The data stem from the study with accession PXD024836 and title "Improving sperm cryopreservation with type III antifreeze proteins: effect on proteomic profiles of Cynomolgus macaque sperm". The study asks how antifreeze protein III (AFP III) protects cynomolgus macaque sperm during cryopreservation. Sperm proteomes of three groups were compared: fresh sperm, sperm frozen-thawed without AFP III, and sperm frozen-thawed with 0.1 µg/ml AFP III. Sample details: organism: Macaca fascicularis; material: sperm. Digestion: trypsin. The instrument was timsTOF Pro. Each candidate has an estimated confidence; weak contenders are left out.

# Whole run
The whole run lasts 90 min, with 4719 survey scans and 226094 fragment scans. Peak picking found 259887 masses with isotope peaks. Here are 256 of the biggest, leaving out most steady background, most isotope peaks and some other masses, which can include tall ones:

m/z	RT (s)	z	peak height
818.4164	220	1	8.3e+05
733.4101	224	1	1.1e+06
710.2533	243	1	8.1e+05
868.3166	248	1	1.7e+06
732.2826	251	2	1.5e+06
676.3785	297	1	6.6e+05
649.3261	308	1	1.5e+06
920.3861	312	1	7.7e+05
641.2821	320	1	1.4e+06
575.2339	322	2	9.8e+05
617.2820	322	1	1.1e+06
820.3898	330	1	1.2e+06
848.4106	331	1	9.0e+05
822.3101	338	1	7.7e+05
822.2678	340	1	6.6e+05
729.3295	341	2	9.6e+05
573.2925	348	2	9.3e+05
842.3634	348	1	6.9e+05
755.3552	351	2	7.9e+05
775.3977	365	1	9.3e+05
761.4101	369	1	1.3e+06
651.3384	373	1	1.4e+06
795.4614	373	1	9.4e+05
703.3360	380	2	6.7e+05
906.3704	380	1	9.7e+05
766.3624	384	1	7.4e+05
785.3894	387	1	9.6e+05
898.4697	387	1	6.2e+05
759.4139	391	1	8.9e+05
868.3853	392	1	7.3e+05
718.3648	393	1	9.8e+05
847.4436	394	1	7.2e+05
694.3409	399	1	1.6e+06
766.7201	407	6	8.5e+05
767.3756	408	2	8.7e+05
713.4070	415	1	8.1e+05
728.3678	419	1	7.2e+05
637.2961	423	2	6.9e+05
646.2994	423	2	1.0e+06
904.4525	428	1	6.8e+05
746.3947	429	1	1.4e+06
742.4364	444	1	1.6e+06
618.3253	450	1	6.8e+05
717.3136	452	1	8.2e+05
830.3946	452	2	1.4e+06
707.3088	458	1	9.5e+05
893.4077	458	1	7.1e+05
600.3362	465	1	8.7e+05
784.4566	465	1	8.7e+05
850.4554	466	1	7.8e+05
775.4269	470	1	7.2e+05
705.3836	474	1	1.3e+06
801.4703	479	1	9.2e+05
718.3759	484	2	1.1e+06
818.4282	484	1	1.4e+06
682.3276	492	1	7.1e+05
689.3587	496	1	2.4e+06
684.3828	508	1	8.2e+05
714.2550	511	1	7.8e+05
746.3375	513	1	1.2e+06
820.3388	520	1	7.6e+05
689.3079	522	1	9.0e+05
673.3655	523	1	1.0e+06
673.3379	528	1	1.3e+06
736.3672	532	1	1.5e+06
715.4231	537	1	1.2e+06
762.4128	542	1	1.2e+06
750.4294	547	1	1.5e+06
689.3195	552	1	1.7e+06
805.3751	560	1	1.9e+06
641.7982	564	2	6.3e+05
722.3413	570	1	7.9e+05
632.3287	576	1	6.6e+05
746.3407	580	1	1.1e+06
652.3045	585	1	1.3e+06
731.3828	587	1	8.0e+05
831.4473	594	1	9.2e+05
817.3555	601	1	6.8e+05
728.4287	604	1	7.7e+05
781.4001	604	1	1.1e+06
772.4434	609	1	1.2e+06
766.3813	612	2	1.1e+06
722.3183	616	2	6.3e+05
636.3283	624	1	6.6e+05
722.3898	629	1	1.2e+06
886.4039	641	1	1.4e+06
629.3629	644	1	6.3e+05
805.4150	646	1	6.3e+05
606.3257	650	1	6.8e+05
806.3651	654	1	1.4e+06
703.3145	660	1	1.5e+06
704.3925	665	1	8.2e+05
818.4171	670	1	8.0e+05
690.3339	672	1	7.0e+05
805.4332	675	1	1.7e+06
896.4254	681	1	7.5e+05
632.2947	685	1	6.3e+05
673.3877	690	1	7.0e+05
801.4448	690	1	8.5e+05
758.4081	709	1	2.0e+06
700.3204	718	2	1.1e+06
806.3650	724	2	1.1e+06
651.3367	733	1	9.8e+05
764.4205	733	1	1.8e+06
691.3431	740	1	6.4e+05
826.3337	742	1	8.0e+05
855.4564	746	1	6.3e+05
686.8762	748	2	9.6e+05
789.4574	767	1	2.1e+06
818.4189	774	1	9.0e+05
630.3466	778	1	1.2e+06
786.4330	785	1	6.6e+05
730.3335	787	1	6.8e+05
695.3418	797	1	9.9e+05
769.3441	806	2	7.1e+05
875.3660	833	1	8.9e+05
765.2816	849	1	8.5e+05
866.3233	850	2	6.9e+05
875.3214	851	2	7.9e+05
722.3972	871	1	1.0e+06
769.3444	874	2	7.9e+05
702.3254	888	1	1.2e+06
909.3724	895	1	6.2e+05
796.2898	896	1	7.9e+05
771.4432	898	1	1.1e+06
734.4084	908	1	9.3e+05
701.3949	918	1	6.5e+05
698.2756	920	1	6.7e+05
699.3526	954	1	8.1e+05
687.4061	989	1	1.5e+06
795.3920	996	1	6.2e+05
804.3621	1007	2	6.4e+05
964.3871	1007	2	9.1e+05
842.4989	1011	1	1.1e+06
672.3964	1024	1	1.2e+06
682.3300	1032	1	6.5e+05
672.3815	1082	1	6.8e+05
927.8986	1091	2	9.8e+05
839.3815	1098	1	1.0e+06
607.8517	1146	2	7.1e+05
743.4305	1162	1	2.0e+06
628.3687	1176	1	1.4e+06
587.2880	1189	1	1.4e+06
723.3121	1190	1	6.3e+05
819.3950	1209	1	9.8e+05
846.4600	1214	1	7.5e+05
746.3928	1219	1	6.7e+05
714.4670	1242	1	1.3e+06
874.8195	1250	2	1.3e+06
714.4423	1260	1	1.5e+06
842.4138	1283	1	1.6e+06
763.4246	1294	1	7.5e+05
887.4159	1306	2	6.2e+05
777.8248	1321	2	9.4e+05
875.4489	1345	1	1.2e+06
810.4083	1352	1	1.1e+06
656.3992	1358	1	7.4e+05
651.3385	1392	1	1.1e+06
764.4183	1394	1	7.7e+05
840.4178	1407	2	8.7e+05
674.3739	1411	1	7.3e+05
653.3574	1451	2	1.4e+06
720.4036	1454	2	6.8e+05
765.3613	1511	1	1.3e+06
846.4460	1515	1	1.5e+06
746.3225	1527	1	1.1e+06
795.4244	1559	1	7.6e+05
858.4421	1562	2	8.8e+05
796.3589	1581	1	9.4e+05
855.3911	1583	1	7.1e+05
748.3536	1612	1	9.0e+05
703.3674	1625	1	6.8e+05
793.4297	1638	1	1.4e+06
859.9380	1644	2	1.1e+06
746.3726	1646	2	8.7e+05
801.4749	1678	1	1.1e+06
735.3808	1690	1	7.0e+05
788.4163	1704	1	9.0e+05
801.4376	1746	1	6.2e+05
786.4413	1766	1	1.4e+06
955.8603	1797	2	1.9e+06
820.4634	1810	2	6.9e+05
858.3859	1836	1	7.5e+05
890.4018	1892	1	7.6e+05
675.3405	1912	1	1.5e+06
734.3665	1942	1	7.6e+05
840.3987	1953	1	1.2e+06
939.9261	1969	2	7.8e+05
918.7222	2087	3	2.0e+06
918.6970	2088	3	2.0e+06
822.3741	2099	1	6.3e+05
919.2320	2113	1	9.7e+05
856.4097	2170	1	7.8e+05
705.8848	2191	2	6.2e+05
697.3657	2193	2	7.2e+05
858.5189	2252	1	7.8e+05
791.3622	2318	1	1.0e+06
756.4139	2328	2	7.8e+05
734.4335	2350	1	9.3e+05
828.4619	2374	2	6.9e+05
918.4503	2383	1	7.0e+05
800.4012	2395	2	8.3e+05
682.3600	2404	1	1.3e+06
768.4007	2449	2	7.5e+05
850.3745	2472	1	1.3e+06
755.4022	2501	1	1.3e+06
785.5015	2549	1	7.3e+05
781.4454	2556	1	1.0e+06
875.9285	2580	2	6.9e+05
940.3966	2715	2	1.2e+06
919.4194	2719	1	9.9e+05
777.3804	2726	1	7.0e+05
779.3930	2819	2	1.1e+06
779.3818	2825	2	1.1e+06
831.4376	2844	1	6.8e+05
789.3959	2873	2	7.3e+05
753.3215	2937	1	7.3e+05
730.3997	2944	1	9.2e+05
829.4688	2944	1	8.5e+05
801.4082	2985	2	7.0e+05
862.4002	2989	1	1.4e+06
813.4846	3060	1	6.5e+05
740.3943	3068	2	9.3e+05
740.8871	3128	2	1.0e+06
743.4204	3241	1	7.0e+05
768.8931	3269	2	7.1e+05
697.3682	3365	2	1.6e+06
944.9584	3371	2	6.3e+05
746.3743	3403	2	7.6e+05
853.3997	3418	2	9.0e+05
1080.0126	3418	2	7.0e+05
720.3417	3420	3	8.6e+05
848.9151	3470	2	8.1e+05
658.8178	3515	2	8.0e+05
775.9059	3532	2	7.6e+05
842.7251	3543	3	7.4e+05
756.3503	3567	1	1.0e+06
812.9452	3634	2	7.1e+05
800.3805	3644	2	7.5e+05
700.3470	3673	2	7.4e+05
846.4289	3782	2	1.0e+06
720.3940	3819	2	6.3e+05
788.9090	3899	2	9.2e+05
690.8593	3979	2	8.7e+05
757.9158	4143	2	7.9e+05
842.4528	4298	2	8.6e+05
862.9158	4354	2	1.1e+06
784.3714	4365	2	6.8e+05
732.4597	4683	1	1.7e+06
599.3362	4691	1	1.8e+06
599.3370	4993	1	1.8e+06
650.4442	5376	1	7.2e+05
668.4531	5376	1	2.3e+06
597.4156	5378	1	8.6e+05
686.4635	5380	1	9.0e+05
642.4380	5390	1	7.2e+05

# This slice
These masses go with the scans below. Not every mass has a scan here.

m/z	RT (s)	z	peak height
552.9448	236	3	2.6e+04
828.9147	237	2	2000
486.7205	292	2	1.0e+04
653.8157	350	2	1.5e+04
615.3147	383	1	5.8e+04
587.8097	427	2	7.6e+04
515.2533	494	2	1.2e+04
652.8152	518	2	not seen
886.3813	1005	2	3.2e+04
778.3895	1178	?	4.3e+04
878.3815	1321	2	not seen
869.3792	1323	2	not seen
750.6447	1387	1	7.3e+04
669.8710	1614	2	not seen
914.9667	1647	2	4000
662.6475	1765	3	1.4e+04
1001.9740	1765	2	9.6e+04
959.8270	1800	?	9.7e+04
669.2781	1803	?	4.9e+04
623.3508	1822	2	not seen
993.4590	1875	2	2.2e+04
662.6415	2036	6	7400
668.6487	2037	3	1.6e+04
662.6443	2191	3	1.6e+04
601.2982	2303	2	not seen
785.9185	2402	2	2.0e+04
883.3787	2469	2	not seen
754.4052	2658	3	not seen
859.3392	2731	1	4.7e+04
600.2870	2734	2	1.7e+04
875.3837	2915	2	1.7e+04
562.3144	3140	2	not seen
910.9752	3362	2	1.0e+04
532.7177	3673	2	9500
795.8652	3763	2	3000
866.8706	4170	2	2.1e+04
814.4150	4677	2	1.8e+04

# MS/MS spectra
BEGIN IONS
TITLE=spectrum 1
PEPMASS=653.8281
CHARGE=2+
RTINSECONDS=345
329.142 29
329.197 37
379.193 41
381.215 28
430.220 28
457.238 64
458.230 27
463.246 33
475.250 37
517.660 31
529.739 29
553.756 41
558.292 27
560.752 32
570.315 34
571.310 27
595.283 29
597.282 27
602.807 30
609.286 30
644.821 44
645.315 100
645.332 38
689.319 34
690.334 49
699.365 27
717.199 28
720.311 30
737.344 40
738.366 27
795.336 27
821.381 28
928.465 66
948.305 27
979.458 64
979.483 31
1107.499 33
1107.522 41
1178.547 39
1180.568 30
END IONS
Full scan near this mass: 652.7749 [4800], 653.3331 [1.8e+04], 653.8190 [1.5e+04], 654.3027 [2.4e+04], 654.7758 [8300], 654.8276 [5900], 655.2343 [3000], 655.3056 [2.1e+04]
Peak assignments: {"379.19": "y3 +TMK", "609.29": "y5 +TE", "737.34": "y6 +Q", "979.46": "y8 +EL", "1107.52": "y9 +Q", "457.24": "b4", "570.32": "b5 +L", "928.47": "b8 +QTE", "720.31": "y6-NH3", "644.82": "parent-H2O^2", "645.32": "parent-NH3^2", "329.14": "internal-AQE"}
First choice: KAQELQTETMK (prob. 0.99)

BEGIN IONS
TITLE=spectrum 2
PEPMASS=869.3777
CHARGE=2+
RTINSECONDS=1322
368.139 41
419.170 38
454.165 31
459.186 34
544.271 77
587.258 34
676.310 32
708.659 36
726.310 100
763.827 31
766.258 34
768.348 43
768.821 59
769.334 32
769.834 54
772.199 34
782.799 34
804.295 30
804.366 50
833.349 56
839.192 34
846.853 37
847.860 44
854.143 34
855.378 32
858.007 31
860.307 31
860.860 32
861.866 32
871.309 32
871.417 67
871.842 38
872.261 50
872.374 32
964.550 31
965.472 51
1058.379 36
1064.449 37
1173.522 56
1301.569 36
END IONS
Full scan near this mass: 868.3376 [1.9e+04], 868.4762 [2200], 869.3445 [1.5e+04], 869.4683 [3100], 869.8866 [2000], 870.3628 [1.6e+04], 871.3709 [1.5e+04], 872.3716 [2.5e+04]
Peak assignments: {"544.27": "y5", "833.35": "y7 +C(+57.02)E", "1173.52": "y11", "587.26": "y11^2", "1301.57": "y12 +Q", "768.35": "y14^2 +SF", "804.37": "b8", "459.19": "y8-NH3^2", "419.17": "b4-H2O", "860.86": "parent-NH3^2"}
First choice: MASFQGT(-18.01)VTC(+57.02)EAPNSR (prob. 0.15); else MASFQGTVT(-18.01)C(+57.02)EAPNSR (prob. 0.10); else other (prob. 0.75)

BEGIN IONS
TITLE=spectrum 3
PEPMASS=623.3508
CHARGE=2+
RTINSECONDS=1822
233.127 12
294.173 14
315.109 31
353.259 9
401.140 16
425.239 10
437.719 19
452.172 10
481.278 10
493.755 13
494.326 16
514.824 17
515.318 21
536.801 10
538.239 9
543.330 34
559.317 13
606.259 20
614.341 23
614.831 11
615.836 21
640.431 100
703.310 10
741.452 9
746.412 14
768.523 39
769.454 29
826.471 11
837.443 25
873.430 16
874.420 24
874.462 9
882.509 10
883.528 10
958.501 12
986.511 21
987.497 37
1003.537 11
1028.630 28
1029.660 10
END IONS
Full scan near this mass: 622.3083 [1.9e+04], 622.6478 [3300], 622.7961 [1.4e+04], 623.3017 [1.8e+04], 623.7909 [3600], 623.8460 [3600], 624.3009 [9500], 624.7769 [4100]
Peak assignments: {"640.43": "y6", "768.52": "y7 +K", "1028.63": "y9 +PY", "514.82": "y9^2", "543.33": "y10^2 +G", "315.11": "b3 +C(+57.02)GP", "606.26": "b5 +YK", "703.31": "b6 +P", "873.43": "b8 +LG", "986.51": "b9 +I", "493.76": "b9^2", "958.50": "a9", "614.34": "parent-H2O^2", "614.83": "parent-NH3^2", "494.33": "internal-PLGIL"}
First choice: C(+57.02)GPYKPLGILK (prob. 0.99)

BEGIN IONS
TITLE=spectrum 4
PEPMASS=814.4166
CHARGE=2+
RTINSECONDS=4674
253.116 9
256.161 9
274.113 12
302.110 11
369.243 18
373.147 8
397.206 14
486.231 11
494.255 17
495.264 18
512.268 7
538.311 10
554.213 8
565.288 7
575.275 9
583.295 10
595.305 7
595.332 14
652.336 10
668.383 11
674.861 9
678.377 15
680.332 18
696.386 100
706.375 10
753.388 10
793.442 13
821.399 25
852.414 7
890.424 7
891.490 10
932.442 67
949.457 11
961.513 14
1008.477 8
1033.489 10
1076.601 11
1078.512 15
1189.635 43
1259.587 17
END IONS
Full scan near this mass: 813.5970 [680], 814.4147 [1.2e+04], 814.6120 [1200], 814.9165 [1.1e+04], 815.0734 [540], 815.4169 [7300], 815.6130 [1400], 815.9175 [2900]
Peak assignments: {"253.12": "y2 +AY", "554.21": "y4 +DW", "932.44": "y8", "1033.49": "y9 +T", "1259.59": "y11 +PE", "256.16": "b3 +LAA", "369.24": "b4 +L", "696.39": "b7 +PET", "793.44": "b8 +P", "1189.64": "b12", "678.38": "b7-H2O", "302.11": "internal-DW", "373.15": "internal-DWA", "397.21": "internal-PAID", "486.23": "internal-AIDW", "494.26": "internal-PPAID", "680.33": "internal-PPAIDW"}
First choice: LAALPETPPAIDWAY (prob. 0.99)

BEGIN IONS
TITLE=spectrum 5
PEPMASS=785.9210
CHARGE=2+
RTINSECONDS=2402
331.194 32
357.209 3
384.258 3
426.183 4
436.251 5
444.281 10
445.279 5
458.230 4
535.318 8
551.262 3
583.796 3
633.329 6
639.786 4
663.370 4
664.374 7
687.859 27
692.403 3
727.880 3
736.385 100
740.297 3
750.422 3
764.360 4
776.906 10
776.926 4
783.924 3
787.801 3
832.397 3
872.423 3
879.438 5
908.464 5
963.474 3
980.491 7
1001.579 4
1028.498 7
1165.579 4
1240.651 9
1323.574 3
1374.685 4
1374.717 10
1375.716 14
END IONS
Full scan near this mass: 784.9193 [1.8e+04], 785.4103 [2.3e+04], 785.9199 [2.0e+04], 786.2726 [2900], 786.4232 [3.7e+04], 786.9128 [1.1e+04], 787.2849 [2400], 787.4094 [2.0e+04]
Peak assignments: {"331.19": "y3 +PSK", "444.28": "y4 +L", "692.40": "y6 +TF", "908.46": "y8 +SE", "1374.72": "y12", "687.86": "y12^2", "736.39": "y13^2 +P", "535.32": "b5", "663.37": "b6 +Q", "750.42": "b7 +S", "879.44": "b8 +E", "980.49": "b9 +T", "1240.65": "b11 +FL", "727.88": "y13-NH3^2", "963.47": "b9-NH3", "776.93": "parent-H2O^2", "436.25": "internal-PPLQ", "1375.72": "y12+i"}
First choice: VPPLQQSETFLPSK (prob. 0.99)

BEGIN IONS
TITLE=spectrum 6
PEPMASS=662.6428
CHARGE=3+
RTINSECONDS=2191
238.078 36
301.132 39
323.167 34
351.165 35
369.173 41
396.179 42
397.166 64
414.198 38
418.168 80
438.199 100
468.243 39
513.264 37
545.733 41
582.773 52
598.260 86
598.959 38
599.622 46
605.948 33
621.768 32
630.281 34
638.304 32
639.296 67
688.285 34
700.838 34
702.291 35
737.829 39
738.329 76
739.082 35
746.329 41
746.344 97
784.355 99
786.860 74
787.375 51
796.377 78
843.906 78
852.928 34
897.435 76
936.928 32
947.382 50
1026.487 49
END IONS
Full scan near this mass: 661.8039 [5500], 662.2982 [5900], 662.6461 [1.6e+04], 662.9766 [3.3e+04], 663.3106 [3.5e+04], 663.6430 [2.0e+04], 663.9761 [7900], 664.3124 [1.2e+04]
Peak assignments: {"598.26": "y4", "784.36": "y6 +SV", "897.44": "y7 +I", "1026.49": "y8 +E", "688.29": "y11^2 +DN(-17.03)H", "737.83": "y12^2 +V", "787.38": "y13^2 +V", "843.91": "y14^2 +L", "418.17": "y3-NH3", "621.77": "y10-H2O^2", "396.18": "b4-NH3"}
First choice: NGQLVVDN(-17.03)HEISVYQC(+57.02)K (prob. 0.30); else other (prob. 0.70)

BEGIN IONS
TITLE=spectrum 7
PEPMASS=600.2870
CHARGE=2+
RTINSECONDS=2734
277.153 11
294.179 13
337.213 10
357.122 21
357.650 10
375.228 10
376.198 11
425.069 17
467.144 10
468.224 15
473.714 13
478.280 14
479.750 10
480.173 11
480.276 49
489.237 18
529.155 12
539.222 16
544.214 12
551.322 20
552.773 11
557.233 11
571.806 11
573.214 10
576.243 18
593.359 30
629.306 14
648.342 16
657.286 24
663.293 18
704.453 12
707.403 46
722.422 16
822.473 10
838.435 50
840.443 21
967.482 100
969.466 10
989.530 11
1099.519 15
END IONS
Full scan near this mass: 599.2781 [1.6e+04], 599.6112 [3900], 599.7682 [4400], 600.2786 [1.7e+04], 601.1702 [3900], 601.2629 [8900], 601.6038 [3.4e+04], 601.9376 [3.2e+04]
Peak assignments: {"294.18": "y2 +FK", "480.28": "y4 +SV", "593.36": "y5 +I", "707.40": "y6 +N", "838.44": "y7 +M", "967.48": "y8 +E", "277.15": "y2-NH3"}
First choice: TMEMNISVFK (prob. 0.99)

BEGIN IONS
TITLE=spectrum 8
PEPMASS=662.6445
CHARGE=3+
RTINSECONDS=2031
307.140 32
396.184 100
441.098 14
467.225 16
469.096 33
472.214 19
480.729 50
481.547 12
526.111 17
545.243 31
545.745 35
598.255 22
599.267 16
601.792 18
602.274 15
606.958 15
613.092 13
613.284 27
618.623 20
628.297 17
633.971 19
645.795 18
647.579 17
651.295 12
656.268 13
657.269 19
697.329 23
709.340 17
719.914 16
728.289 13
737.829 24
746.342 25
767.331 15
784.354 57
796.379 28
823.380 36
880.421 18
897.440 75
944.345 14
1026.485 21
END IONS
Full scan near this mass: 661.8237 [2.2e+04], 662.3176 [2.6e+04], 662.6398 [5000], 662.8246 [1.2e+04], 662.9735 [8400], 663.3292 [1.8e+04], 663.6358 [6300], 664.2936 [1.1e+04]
Peak assignments: {"307.14": "y2 +C(+57.02)K", "598.26": "y4 +YQ", "697.33": "y5 +V", "784.35": "y6 +S", "897.44": "y7 +I", "1026.49": "y8 +E", "746.34": "y12^2", "396.18": "b4", "709.34": "b7 +VVD", "823.38": "b8 +N", "480.73": "b9^2 +H", "545.24": "b10^2 +E", "601.79": "b11^2 +I", "767.33": "y6-NH3", "880.42": "y7-NH3", "737.83": "y12-NH3^2", "472.21": "b9-NH3^2", "545.75": "b10^2+i"}
First choice: N(-17.03)GQLVVDNHEISVYQC(+57.02)K (prob. 0.40); else NGQ(-17.03)LVVDNHEISVYQC(+57.02)K (prob. 0.25); else NGQLVVDN(-17.03)HEISVYQC(+57.02)K (prob. 0.05); else other (prob. 0.30)

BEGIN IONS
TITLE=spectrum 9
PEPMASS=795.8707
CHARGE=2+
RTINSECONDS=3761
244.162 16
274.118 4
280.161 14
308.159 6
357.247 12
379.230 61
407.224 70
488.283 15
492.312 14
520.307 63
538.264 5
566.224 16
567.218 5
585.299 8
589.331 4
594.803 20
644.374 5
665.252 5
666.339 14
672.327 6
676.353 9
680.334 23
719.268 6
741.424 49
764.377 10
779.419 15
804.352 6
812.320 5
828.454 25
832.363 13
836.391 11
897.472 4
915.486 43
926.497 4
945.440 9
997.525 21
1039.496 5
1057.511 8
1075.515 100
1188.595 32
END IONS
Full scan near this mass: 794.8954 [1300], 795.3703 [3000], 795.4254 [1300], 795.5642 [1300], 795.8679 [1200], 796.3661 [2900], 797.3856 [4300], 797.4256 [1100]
Peak assignments: {"666.34": "y5", "779.42": "y6 +I", "926.50": "y7 +F", "997.53": "y8 +A", "665.25": "b6", "812.32": "b7 +F"}
First choice: MSDM(+15.99)IAFINEYLK (prob. 0.70); else M(+15.99)SDMIAFINEYLK (prob. 0.15)

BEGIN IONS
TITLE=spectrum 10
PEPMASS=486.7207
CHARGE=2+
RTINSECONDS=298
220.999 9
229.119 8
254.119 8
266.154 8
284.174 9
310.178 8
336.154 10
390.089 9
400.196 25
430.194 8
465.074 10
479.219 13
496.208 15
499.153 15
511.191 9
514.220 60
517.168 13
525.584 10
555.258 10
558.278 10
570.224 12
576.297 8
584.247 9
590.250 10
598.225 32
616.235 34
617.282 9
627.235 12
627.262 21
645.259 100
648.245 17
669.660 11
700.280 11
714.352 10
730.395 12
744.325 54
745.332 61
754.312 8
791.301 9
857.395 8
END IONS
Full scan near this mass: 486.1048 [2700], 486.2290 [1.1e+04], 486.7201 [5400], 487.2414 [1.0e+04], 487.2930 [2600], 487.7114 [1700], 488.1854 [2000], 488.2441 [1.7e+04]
Peak assignments: {"284.17": "y2 +HK", "514.22": "y4 +DD", "645.26": "y5 +M", "744.33": "y6 +V", "229.12": "b2 +EV", "496.21": "y4-H2O", "627.26": "y5-H2O", "310.18": "b3-H2O", "499.15": "internal-MDDH"}
First choice: EVVMDDHK (prob. 0.98)

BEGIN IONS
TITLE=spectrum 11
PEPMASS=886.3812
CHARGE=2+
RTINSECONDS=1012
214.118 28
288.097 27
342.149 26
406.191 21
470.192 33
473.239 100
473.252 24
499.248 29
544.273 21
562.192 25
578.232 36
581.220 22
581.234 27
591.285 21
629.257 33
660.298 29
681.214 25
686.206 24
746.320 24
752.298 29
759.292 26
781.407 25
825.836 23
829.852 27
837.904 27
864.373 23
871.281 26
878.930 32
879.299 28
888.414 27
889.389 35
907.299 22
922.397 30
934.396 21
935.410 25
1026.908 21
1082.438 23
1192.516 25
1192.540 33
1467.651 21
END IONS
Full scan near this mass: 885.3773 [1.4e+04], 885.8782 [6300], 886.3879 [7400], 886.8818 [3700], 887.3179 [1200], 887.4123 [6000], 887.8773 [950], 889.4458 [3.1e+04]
Peak assignments: {"473.24": "y4", "544.27": "y5 +A", "934.40": "y8 +TC(+57.02)E", "660.30": "y12^2", "581.23": "b5", "288.10": "b3-H2O", "922.40": "b9-NH3"}
First choice: M(+15.99)ASFQGTVTC(+57.02)EAPNSR (prob. 0.90)

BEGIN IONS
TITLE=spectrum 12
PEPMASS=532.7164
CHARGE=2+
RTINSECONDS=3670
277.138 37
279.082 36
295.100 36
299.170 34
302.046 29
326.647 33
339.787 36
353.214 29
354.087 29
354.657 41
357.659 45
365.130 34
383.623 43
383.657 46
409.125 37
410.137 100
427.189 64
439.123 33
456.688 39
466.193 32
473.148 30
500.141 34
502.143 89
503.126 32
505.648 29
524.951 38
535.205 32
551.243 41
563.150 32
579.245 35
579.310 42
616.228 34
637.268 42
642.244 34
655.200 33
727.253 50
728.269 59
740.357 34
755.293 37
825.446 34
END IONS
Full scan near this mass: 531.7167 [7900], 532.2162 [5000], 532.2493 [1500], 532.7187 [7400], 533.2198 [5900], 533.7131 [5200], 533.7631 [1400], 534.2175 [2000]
Peak assignments: no ion series assigned
First choice: no reliable match

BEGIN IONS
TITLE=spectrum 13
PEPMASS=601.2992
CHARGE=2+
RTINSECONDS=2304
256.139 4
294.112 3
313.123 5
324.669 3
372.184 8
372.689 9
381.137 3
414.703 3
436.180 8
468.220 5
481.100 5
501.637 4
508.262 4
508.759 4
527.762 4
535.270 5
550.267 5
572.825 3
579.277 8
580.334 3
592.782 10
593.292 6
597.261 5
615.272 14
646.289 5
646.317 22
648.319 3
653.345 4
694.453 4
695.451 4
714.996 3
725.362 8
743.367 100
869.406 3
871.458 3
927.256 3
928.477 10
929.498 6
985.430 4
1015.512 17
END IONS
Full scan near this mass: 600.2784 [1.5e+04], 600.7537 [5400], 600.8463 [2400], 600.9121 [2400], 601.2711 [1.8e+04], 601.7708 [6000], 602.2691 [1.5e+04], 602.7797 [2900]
Peak assignments: {"436.18": "y3 +C(+57.02)EK", "646.32": "y5 +PI", "743.37": "y6 +P", "372.18": "y6^2", "871.46": "y7 +K", "928.48": "y8 +G", "1015.51": "y9 +S", "508.26": "y9^2", "653.35": "b6", "725.36": "y6-H2O", "313.12": "b3-H2O", "592.78": "parent-NH3^2", "468.22": "internal-PPIC(+57.02)", "597.26": "internal-PPIC(+57.02)E", "508.76": "y9^2+i"}
First choice: WSGKPPIC(+57.02)EK (prob. 0.50); else WSGKPPLC(+57.02)EK (prob. 0.50)

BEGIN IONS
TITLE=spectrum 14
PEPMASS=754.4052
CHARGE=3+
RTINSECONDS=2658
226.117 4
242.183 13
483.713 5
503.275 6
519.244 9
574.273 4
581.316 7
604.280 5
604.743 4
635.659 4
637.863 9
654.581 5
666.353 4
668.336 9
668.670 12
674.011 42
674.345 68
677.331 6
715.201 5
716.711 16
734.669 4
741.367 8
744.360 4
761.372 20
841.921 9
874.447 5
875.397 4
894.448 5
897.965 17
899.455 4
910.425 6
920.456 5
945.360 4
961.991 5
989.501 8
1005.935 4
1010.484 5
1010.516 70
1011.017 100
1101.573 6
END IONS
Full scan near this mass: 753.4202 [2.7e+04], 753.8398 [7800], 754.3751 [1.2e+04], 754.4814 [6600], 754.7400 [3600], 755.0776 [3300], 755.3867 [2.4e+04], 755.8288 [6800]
Peak assignments: {"519.24": "y4", "761.37": "y6 +LE", "874.45": "y7 +I", "1101.57": "y9 +LN", "677.33": "y11^2 +DH", "741.37": "y12^2 +Q", "897.97": "y15^2 +LSL", "961.99": "y16^2 +Q", "1010.52": "y17^2 +P", "674.01": "y17^3", "716.71": "y18^3 +K", "242.18": "b2 +LK", "668.34": "y11-H2O^2", "503.28": "b9-H2O^2", "674.35": "y17^3+i", "1011.02": "y17^2+i"}
First choice: LKPQLSLQDHLNILEENTR (prob. 0.99)

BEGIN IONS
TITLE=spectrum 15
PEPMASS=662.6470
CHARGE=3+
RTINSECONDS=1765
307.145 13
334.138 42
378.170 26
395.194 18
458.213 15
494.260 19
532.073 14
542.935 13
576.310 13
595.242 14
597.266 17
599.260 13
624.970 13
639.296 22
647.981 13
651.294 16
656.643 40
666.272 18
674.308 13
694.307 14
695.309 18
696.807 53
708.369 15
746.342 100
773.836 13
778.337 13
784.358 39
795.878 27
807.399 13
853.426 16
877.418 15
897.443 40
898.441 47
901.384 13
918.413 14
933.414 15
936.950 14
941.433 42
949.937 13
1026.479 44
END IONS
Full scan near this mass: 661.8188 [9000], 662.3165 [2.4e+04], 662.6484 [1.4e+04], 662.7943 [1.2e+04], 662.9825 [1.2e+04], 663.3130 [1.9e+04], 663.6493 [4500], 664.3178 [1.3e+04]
Peak assignments: {"307.15": "y2 +C(+57.02)K", "784.36": "y6", "897.44": "y7 +I", "1026.48": "y8 +E", "639.30": "y10^2 +NH", "696.81": "y11^2 +D", "746.34": "y12^2 +V", "795.88": "y13^2 +V", "378.17": "b4-H2O", "576.31": "b6-H2O", "656.64": "parent-H2O^3"}
First choice: N(-17.03)GQLVVDNHEISVYQC(+57.02)K (prob. 0.45); else NGQ(-17.03)LVVDNHEISVYQC(+57.02)K (prob. 0.30); else other (prob. 0.25)

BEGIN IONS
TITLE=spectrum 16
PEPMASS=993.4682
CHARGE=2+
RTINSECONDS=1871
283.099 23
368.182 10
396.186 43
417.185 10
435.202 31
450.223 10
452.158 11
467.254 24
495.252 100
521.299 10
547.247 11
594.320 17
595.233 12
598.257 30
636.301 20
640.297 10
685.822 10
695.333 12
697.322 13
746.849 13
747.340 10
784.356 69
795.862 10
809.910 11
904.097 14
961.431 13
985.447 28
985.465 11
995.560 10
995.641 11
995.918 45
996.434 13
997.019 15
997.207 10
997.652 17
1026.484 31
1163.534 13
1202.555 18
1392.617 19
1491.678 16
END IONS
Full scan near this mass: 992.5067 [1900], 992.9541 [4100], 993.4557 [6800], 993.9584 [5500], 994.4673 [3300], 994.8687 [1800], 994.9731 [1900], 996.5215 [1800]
Peak assignments: {"435.20": "y3 +QC(+57.02)K", "598.26": "y4 +Y", "697.32": "y5 +V", "784.36": "y6 +S", "1026.48": "y8 +EI", "1163.53": "y9 +H", "1392.62": "y11 +DN", "1491.68": "y12 +V", "795.86": "y13^2 +V", "283.10": "b3 +N(-17.03)GQ", "396.19": "b4 +L", "495.25": "b5 +V", "594.32": "b6 +V", "1202.56": "b11", "417.19": "y3-H2O", "636.30": "b12-H2O^2", "685.82": "b13-H2O^2", "467.25": "a5", "452.16": "internal-YQC(+57.02)"}
First choice: N(-17.03)GQLVVDNHEISVYQC(+57.02)K (prob. 0.45); else NGQ(-17.03)LVVDNHEISVYQC(+57.02)K (prob. 0.30); else other (prob. 0.25)

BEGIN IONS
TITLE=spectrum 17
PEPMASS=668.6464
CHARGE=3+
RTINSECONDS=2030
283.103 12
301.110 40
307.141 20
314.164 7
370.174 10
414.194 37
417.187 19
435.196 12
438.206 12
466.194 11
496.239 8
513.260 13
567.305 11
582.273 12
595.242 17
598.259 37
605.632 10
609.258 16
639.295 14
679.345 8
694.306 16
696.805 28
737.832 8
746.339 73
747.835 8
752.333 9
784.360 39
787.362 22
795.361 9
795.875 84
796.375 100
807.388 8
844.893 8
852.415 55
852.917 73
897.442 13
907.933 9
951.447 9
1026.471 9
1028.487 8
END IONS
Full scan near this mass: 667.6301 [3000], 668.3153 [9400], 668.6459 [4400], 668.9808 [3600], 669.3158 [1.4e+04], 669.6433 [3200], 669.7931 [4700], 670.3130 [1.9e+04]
Peak assignments: {"307.14": "y2 +C(+57.02)K", "435.20": "y3 +Q", "598.26": "y4 +Y", "784.36": "y6 +SV", "897.44": "y7 +I", "1026.47": "y8 +E", "582.27": "y9^2 +H", "639.30": "y10^2 +N", "696.81": "y11^2 +D", "746.34": "y12^2 +V", "795.88": "y13^2 +V", "852.42": "y14^2 +L", "301.11": "b3 +N(+0.98)GQ", "414.19": "b4 +L", "513.26": "b5 +V", "417.19": "y3-H2O", "737.83": "y12-NH3^2", "787.36": "y13-NH3^2", "907.93": "y15-NH3^2", "283.10": "b3-H2O", "496.24": "b5-NH3", "796.38": "y13^2+i", "852.92": "y14^2+i"}
First choice: N(+0.98)GQLVVDNHEISVYQC(+57.02)K (prob. 0.95)

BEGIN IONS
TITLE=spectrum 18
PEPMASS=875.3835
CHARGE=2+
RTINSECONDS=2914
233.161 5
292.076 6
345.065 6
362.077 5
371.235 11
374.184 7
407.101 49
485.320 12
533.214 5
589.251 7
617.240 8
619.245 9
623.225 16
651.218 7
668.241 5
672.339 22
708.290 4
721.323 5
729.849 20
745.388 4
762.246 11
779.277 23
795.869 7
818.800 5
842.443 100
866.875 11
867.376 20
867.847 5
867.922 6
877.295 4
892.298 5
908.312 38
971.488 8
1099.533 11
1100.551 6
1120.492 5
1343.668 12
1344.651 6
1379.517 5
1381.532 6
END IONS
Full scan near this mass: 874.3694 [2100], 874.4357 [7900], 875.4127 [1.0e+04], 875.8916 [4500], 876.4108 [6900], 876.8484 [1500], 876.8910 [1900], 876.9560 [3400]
Peak assignments: {"371.24": "y3 +PVR", "745.39": "y6 +C(+57.02)TL", "842.44": "y7 +P", "971.49": "y8 +E", "1099.53": "y9 +Q", "1343.67": "y11 +PF", "672.34": "y11^2", "729.85": "y12^2 +D", "292.08": "b2 +C(+57.02)M", "407.10": "b3 +D", "651.22": "b5 +PF", "779.28": "b6 +Q", "908.31": "b7 +E", "1379.52": "b11", "762.25": "b6-NH3", "623.23": "a5", "866.88": "parent-NH3^2", "867.38": "parent-NH3^2+i"}
First choice: C(+57.02)MDPFQEPC(+57.02)TLPVR (prob. 0.99)

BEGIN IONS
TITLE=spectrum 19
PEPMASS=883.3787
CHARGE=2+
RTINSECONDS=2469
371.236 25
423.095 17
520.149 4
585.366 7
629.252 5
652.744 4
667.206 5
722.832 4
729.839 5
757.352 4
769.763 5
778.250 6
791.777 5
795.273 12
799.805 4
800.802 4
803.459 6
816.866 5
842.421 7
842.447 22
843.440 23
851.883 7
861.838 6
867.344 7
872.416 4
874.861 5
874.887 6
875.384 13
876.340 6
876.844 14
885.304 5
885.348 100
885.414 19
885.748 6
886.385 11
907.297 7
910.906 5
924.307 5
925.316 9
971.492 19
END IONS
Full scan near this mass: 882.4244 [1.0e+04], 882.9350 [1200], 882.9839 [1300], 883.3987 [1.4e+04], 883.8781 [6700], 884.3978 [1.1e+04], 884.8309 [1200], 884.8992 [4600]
Relative to scan 18, this peptide measures about 15.99 Da heavier. Recurring here: that scan's y3, y7 and y8. Shifted by that mass: that scan's b3 to 423.10, b6 to 795.27, b7 to 924.31.
Peak assignments: {"371.24": "y3 +PVR", "585.37": "y5 +TL", "842.45": "y7 +PC(+57.02)", "971.49": "y8 +E", "423.10": "b3 +C(+57.02)M(+15.99)D", "520.15": "b4 +P", "795.27": "b6 +FQ", "924.31": "b7 +E", "778.25": "b6-NH3", "874.86": "parent-NH3^2"}
First choice: C(+57.02)M(+15.99)DPFQEPC(+57.02)TLPVR (prob. 0.90)

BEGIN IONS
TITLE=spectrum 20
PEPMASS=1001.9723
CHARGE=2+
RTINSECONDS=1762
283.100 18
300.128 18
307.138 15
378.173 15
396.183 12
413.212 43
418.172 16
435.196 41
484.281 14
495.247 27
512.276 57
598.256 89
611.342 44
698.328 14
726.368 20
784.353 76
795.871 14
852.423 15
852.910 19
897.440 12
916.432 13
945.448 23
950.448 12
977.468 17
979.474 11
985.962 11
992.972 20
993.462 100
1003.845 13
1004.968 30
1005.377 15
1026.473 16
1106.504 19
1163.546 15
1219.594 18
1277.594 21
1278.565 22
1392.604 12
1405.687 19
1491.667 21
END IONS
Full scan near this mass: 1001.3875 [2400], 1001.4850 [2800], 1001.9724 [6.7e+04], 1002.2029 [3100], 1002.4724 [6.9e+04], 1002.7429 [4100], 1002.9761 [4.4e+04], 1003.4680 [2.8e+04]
Relative to scan 17, the neutral mass is about 0.99 Da lighter. Shared peaks include that scan's y2, y3, y4, y6, y7, y8, y13^2 and y14^2. Shifted by that mass: that scan's b3 to 300.13, b4 to 413.21, b5 to 512.28.
Peak assignments: {"307.14": "y2 +C(+57.02)K", "435.20": "y3 +Q", "598.26": "y4 +Y", "784.35": "y6 +SV", "897.44": "y7 +I", "1026.47": "y8 +E", "1163.55": "y9 +H", "1277.59": "y10 +N", "1392.60": "y11 +D", "1491.67": "y12 +V", "795.87": "y13^2 +V", "852.42": "y14^2 +L", "916.43": "y15^2 +Q", "300.13": "b3 +NGQ", "413.21": "b4 +L", "512.28": "b5 +V", "611.34": "b6 +V", "726.37": "b7 +D", "977.47": "b9 +NH", "1106.50": "b10 +E", "1219.59": "b11 +I", "1405.69": "b13 +SV", "418.17": "y3-NH3", "283.10": "b3-NH3", "396.18": "b4-NH3", "495.25": "b5-NH3", "484.28": "a5", "992.97": "parent-H2O^2", "993.46": "parent-NH3^2"}
First choice: NGQLVVDNHEISVYQC(+57.02)K (prob. 0.99)

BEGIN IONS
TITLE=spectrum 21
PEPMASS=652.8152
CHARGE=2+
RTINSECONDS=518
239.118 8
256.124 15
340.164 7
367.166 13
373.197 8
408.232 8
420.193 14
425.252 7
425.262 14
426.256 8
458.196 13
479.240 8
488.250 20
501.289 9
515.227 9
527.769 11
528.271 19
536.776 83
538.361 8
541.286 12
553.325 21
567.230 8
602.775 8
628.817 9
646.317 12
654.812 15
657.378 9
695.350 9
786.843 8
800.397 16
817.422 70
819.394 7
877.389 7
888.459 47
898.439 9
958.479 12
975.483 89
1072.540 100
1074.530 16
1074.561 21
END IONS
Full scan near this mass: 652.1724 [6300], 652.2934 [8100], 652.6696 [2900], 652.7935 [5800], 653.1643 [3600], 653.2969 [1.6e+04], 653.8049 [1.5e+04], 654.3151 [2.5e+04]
Peak assignments: {"425.26": "y3 +HLR", "817.42": "y6 +YTQ", "888.46": "y7 +A", "975.48": "y8 +S", "488.25": "y8^2", "1072.54": "y9 +P", "536.78": "y9^2", "408.23": "y3-NH3", "800.40": "y6-NH3", "479.24": "y8-H2O^2", "527.77": "y9-H2O^2", "367.17": "internal-TQH"}
First choice: TMPSAYTQHLR (prob. 0.99)

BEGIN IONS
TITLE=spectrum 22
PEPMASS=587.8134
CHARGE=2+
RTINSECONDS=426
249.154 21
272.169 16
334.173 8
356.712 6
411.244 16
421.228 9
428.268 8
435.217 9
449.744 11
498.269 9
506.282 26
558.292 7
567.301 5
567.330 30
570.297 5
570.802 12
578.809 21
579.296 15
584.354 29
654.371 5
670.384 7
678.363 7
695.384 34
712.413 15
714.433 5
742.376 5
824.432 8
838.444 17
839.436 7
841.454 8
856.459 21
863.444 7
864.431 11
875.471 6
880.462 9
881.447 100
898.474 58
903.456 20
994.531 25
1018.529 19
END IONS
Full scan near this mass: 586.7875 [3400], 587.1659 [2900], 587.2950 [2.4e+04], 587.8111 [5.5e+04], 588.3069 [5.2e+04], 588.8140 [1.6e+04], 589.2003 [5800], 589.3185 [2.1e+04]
Peak assignments: {"272.17": "y2 +PR", "428.27": "y3 +R", "584.35": "y5 +GV", "712.41": "y6 +Q", "356.71": "y6^2", "841.45": "y7 +E", "421.23": "y7^2", "898.47": "y8 +G", "449.74": "y8^2", "506.28": "y9^2 +L", "334.17": "b3 +YLG", "903.46": "b8", "411.24": "y3-NH3", "567.33": "y5-NH3", "695.38": "y6-NH3", "824.43": "y7-NH3", "880.46": "y8-H2O", "881.45": "y8-NH3", "994.53": "y9-NH3", "249.15": "a2", "578.81": "parent-H2O^2", "579.30": "parent-NH3^2"}
First choice: YLGEQGVRPR (prob. 0.99)

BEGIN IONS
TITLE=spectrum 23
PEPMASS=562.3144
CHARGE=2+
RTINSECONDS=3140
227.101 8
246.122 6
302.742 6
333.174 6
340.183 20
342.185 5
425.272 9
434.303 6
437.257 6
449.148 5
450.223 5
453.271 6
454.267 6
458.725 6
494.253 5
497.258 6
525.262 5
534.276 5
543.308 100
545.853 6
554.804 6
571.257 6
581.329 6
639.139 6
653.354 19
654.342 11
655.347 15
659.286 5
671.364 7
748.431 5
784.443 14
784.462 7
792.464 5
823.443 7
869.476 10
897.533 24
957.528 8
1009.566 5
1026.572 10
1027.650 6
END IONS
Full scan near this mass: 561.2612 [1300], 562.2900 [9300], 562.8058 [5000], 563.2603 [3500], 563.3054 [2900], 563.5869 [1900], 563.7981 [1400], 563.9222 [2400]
Peak assignments: {"333.17": "y3 +EGK", "543.31": "y5 +PL", "671.36": "y6 +Q", "784.46": "y7 +L", "897.53": "y8 +L", "1026.57": "y9 +E", "227.10": "b2 +PE", "340.18": "b3 +L", "453.27": "b4 +L", "581.33": "b5 +Q", "653.35": "y6-H2O", "654.34": "y6-NH3", "1009.57": "y9-NH3", "425.27": "a4"}
First choice: PELLQPLEGK (prob. 0.99)

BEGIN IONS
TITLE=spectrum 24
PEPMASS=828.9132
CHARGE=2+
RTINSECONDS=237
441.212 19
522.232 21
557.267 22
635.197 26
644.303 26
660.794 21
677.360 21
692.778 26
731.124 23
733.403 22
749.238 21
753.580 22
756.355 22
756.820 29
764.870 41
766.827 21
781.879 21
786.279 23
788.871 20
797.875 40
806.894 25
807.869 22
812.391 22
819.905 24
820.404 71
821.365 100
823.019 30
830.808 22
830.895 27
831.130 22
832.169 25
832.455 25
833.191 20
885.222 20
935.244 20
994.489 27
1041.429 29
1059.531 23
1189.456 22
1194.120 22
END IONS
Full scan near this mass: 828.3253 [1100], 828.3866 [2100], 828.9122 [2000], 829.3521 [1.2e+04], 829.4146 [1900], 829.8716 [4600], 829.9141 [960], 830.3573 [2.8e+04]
Peak assignments: {"644.30": "y6", "764.87": "y14^2", "756.36": "y14-NH3^2", "812.39": "b7-NH3", "819.91": "parent-H2O^2", "820.40": "parent-NH3^2"}
First choice: KNQQTQTLASHASSR (prob. 0.60); else other (prob. 0.40)

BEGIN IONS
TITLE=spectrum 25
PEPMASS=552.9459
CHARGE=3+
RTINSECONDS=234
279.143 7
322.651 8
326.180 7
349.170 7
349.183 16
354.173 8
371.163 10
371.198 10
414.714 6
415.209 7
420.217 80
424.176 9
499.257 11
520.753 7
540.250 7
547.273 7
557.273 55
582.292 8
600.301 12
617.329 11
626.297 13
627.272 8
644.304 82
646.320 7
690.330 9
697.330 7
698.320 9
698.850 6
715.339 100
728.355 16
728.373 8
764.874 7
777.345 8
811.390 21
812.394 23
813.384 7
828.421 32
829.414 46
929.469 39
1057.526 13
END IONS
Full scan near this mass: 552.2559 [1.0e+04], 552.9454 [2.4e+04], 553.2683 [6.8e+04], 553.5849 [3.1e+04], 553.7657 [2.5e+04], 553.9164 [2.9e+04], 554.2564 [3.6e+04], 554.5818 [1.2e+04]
Peak assignments: {"349.18": "y3 +SSR", "420.22": "y4 +A", "557.27": "y5 +H", "279.14": "y5^2", "644.30": "y6 +S", "322.65": "y6^2", "715.34": "y7 +A", "828.42": "y8 +L", "414.71": "y8^2", "929.47": "y9 +T", "1057.53": "y10 +Q", "764.87": "y14^2", "371.20": "b3 +KNQ", "499.26": "b4 +Q", "600.30": "b5 +T", "728.37": "b6 +Q", "829.41": "b7 +T", "415.21": "b7^2", "540.25": "y5-NH3", "626.30": "y6-H2O", "627.27": "y6-NH3", "697.33": "y7-H2O", "698.32": "y7-NH3", "349.17": "y7-H2O^2", "520.75": "y10-NH3^2", "698.85": "y13-H2O^2", "354.17": "b3-NH3", "582.29": "b5-H2O", "811.39": "b7-H2O", "812.39": "b7-NH3", "646.32": "b12-NH3^2", "547.27": "parent-NH3^3", "371.16": "internal-NQQ"}
First choice: KNQQTQTLASHASSR (prob. 0.99)

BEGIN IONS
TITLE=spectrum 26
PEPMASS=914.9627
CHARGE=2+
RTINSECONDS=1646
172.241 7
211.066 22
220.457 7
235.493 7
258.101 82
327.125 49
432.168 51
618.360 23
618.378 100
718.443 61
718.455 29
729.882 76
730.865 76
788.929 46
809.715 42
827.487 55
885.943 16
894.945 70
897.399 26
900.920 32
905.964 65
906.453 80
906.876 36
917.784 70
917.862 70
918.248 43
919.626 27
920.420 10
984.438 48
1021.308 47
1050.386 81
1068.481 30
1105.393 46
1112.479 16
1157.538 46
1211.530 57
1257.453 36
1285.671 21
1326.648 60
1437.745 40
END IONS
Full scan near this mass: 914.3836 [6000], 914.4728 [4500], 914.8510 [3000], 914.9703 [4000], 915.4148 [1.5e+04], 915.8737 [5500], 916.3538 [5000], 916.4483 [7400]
Peak assignments: {"618.38": "y6", "729.88": "y14^2", "897.40": "b9", "984.44": "b10 +S", "1112.48": "b11 +Q", "1437.75": "b14 +VLL", "827.49": "y8-H2O", "905.96": "parent-H2O^2", "906.45": "parent-NH3^2"}
First choice: AADLSSNTHSQVLLTGSK (prob. 0.40); else other (prob. 0.60)

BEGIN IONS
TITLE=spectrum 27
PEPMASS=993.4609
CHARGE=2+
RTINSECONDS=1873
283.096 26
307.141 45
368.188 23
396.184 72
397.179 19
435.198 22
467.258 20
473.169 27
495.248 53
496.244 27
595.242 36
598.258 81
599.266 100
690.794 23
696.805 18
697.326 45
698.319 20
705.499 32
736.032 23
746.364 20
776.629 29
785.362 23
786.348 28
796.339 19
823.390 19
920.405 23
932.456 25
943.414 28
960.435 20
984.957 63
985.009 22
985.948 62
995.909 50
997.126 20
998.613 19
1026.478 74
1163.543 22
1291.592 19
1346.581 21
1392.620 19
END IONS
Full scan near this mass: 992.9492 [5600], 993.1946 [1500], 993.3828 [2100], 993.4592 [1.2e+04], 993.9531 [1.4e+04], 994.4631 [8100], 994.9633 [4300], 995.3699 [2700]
Peak assignments: {"307.14": "y2 +C(+57.02)K", "435.20": "y3 +Q", "598.26": "y4 +Y", "697.33": "y5 +V", "1026.48": "y8 +EIS", "1163.54": "y9 +H", "1392.62": "y11 +DN", "696.81": "y11^2", "283.10": "b3 +N(-17.03)GQ", "396.18": "b4 +L", "495.25": "b5 +V", "823.39": "b8 +VDN", "960.44": "b9 +H", "920.41": "b16^2", "943.41": "b9-NH3", "368.19": "a4", "467.26": "a5", "984.96": "parent-NH3^2"}
First choice: N(-17.03)GQLVVDNHEISVYQC(+57.02)K (prob. 0.45); else NGQ(-17.03)LVVDNHEISVYQC(+57.02)K (prob. 0.30); else other (prob. 0.25)

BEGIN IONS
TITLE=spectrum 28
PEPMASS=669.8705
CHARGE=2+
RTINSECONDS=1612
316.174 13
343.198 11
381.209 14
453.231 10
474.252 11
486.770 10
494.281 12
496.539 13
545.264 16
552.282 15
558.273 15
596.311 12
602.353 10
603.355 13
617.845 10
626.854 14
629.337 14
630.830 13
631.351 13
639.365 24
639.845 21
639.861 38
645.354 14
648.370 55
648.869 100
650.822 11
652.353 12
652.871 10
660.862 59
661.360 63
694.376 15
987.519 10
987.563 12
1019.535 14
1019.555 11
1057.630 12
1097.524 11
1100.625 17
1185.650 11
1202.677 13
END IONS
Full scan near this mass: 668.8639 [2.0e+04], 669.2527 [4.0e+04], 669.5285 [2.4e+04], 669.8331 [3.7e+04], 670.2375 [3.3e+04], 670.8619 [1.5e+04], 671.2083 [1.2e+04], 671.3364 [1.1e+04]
Peak assignments: {"987.56": "y8", "494.28": "y8^2", "1100.63": "y9 +L", "694.38": "b6", "660.86": "parent-H2O^2", "661.36": "parent-NH3^2", "343.20": "internal-LTQ"}
First choice: HTLTQIK(+43.01)DAIR (prob. 0.30); else LGRRWGPNVQR (prob. 0.05); else other (prob. 0.65)

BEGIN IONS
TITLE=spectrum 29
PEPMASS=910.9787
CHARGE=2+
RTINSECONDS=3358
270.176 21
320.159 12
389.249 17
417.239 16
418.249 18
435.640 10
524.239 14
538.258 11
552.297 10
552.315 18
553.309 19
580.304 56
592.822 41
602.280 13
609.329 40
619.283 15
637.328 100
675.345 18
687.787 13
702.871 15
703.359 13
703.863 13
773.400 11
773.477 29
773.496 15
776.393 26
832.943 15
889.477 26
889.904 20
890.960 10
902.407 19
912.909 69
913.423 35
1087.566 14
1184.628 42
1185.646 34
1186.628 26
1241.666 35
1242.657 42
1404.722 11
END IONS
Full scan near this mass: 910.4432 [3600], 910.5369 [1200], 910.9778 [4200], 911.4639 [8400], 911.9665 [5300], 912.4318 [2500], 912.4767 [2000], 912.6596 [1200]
Peak assignments: {"773.50": "y7", "1087.57": "y10 +PGC(+57.02)", "1184.63": "y11 +P", "592.82": "y11^2", "1241.67": "y12 +G", "1404.72": "y13 +Y", "702.87": "y13^2", "776.39": "y14^2 +F", "832.94": "y15^2 +L", "270.18": "b3 +GVL", "417.24": "b4 +F", "580.30": "b5 +Y", "637.33": "b6 +G", "389.25": "a4", "552.32": "a5"}
First choice: GVLFYGPPGC(+57.02)GK(+43.01)TLLAK (prob. 0.25); else other (prob. 0.75)

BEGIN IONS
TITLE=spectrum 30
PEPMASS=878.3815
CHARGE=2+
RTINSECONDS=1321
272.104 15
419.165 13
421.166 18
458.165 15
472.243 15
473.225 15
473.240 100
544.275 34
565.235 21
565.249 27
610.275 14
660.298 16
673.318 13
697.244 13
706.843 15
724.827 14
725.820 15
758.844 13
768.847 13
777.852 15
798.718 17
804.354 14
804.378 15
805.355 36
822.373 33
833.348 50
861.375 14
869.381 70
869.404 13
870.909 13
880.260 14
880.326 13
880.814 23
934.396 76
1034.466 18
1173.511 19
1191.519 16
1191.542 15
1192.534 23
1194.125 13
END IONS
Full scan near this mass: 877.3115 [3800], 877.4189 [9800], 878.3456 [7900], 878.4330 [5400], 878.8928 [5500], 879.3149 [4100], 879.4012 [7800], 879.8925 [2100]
Relative to scan 11, this peptide measures about 16.00 Da lighter. Recurring here: that scan's y4, y5, y8 and y12^2. Shifted by that mass: scan 11's b5 to 565.24.
Peak assignments: {"473.24": "y4", "544.28": "y5 +A", "673.32": "y6 +E", "833.35": "y7 +C(+57.02)", "934.40": "y8 +T", "1191.54": "y11 +GTV", "660.30": "y12^2 +Q", "565.24": "b5", "822.37": "b8 +GTV", "1173.51": "y11-H2O", "724.83": "y13-H2O^2", "804.35": "y15-NH3^2", "272.10": "b3-H2O", "419.17": "b4-H2O", "805.36": "b8-NH3", "869.38": "parent-H2O^2", "458.17": "internal-C(+57.02)EAP"}
First choice: MASFQGTVTC(+57.02)EAPNSR (prob. 0.90)

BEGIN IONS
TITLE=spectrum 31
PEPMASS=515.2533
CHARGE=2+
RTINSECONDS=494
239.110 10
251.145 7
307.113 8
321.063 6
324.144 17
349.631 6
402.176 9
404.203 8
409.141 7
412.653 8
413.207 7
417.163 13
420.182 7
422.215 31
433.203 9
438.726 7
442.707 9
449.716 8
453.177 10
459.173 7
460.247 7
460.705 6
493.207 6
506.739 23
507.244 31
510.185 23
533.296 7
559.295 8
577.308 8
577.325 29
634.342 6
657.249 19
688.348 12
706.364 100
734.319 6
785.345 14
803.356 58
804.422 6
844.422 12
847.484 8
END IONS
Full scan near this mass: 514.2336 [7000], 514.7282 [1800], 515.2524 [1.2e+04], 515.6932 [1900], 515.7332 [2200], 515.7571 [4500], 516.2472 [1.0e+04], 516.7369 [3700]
Peak assignments: {"577.33": "y5", "706.36": "y6 +E", "422.22": "y7^2 +H", "324.14": "b2 +WH", "413.21": "y7-H2O^2", "506.74": "parent-NH3^2"}
First choice: WHETLTSR (prob. 0.50); else other (prob. 0.50)

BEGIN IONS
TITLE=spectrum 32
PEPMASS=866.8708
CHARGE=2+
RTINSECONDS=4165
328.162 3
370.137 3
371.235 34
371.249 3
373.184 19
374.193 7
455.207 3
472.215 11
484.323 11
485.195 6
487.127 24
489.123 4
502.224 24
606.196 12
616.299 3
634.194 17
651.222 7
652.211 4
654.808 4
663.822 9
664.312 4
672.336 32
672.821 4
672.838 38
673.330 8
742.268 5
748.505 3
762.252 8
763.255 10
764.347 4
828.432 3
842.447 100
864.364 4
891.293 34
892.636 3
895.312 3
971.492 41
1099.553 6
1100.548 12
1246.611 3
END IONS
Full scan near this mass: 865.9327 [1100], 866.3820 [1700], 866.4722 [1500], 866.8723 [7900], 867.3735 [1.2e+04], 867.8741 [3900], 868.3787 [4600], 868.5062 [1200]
Against scan 18, the neutral mass is about 17.03 Da lighter. The peaks in common include that scan's y3, y7, y8, y9 and y11^2. Moved by the same mass: scan 18's b5 to 634.19, b6 to 762.25, b7 to 891.29.
Peak assignments: {"371.24": "y3 +PVR", "484.32": "y4 +L", "842.45": "y7 +PC(+57.02)T", "971.49": "y8 +E", "1099.55": "y9 +Q", "1246.61": "y10 +F", "672.34": "y11^2 +P", "487.13": "b4", "634.19": "b5 +F", "762.25": "b6 +Q", "891.29": "b7 +E", "663.82": "y11-NH3^2", "606.20": "a5", "373.18": "internal-PFQ", "472.22": "internal-PC(+57.02)TL", "502.22": "internal-PFQE", "672.84": "y11^2+i"}
First choice: C(+39.99)MDPFQEPC(+57.02)TLPVR (prob. 0.70); else other (prob. 0.30)

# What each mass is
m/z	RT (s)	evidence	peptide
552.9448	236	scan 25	KNQQTQTLASHASSR
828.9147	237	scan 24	KNQQTQTLASHASSR (uncertain)
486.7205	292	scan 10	EVVMDDHK
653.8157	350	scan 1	KAQELQTETMK
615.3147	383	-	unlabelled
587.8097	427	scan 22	YLGEQGVRPR
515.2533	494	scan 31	WHETLTSR (uncertain)
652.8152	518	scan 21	TMPSAYTQHLR
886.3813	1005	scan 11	M(+15.99)ASFQGTVTC(+57.02)EAPNSR
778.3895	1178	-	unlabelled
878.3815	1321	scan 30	MASFQGTVTC(+57.02)EAPNSR
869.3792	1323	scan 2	MASFQGT(-18.01)VTC(+57.02)EAPNSR (only a guess)
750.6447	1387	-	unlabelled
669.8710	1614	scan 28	HTLTQIK(+43.01)DAIR (only a guess)
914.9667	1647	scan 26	AADLSSNTHSQVLLTGSK (only a guess)
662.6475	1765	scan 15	N(-17.03)GQLVVDNHEISVYQC(+57.02)K (only a guess)
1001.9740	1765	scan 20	NGQLVVDNHEISVYQC(+57.02)K
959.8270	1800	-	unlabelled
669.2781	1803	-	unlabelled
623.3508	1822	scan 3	C(+57.02)GPYKPLGILK
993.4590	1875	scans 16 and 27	N(-17.03)GQLVVDNHEISVYQC(+57.02)K (only a guess)
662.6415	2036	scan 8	N(-17.03)GQLVVDNHEISVYQC(+57.02)K (only a guess)
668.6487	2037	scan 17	N(+0.98)GQLVVDNHEISVYQC(+57.02)K
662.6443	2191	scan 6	NGQLVVDN(-17.03)HEISVYQC(+57.02)K (only a guess)
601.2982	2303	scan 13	WSGKPPIC(+57.02)EK (I or L uncertain)
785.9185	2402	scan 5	VPPLQQSETFLPSK
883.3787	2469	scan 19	C(+57.02)M(+15.99)DPFQEPC(+57.02)TLPVR
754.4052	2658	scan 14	LKPQLSLQDHLNILEENTR
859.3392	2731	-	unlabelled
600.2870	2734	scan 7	TMEMNISVFK
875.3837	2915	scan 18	C(+57.02)MDPFQEPC(+57.02)TLPVR
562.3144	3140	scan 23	PELLQPLEGK
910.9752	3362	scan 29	GVLFYGPPGC(+57.02)GK(+43.01)TLLAK (only a guess)
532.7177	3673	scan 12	unlabelled
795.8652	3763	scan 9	MSDM(+15.99)IAFINEYLK (site uncertain)
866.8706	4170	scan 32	C(+39.99)MDPFQEPC(+57.02)TLPVR (uncertain)
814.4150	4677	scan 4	LAALPETPPAIDWAY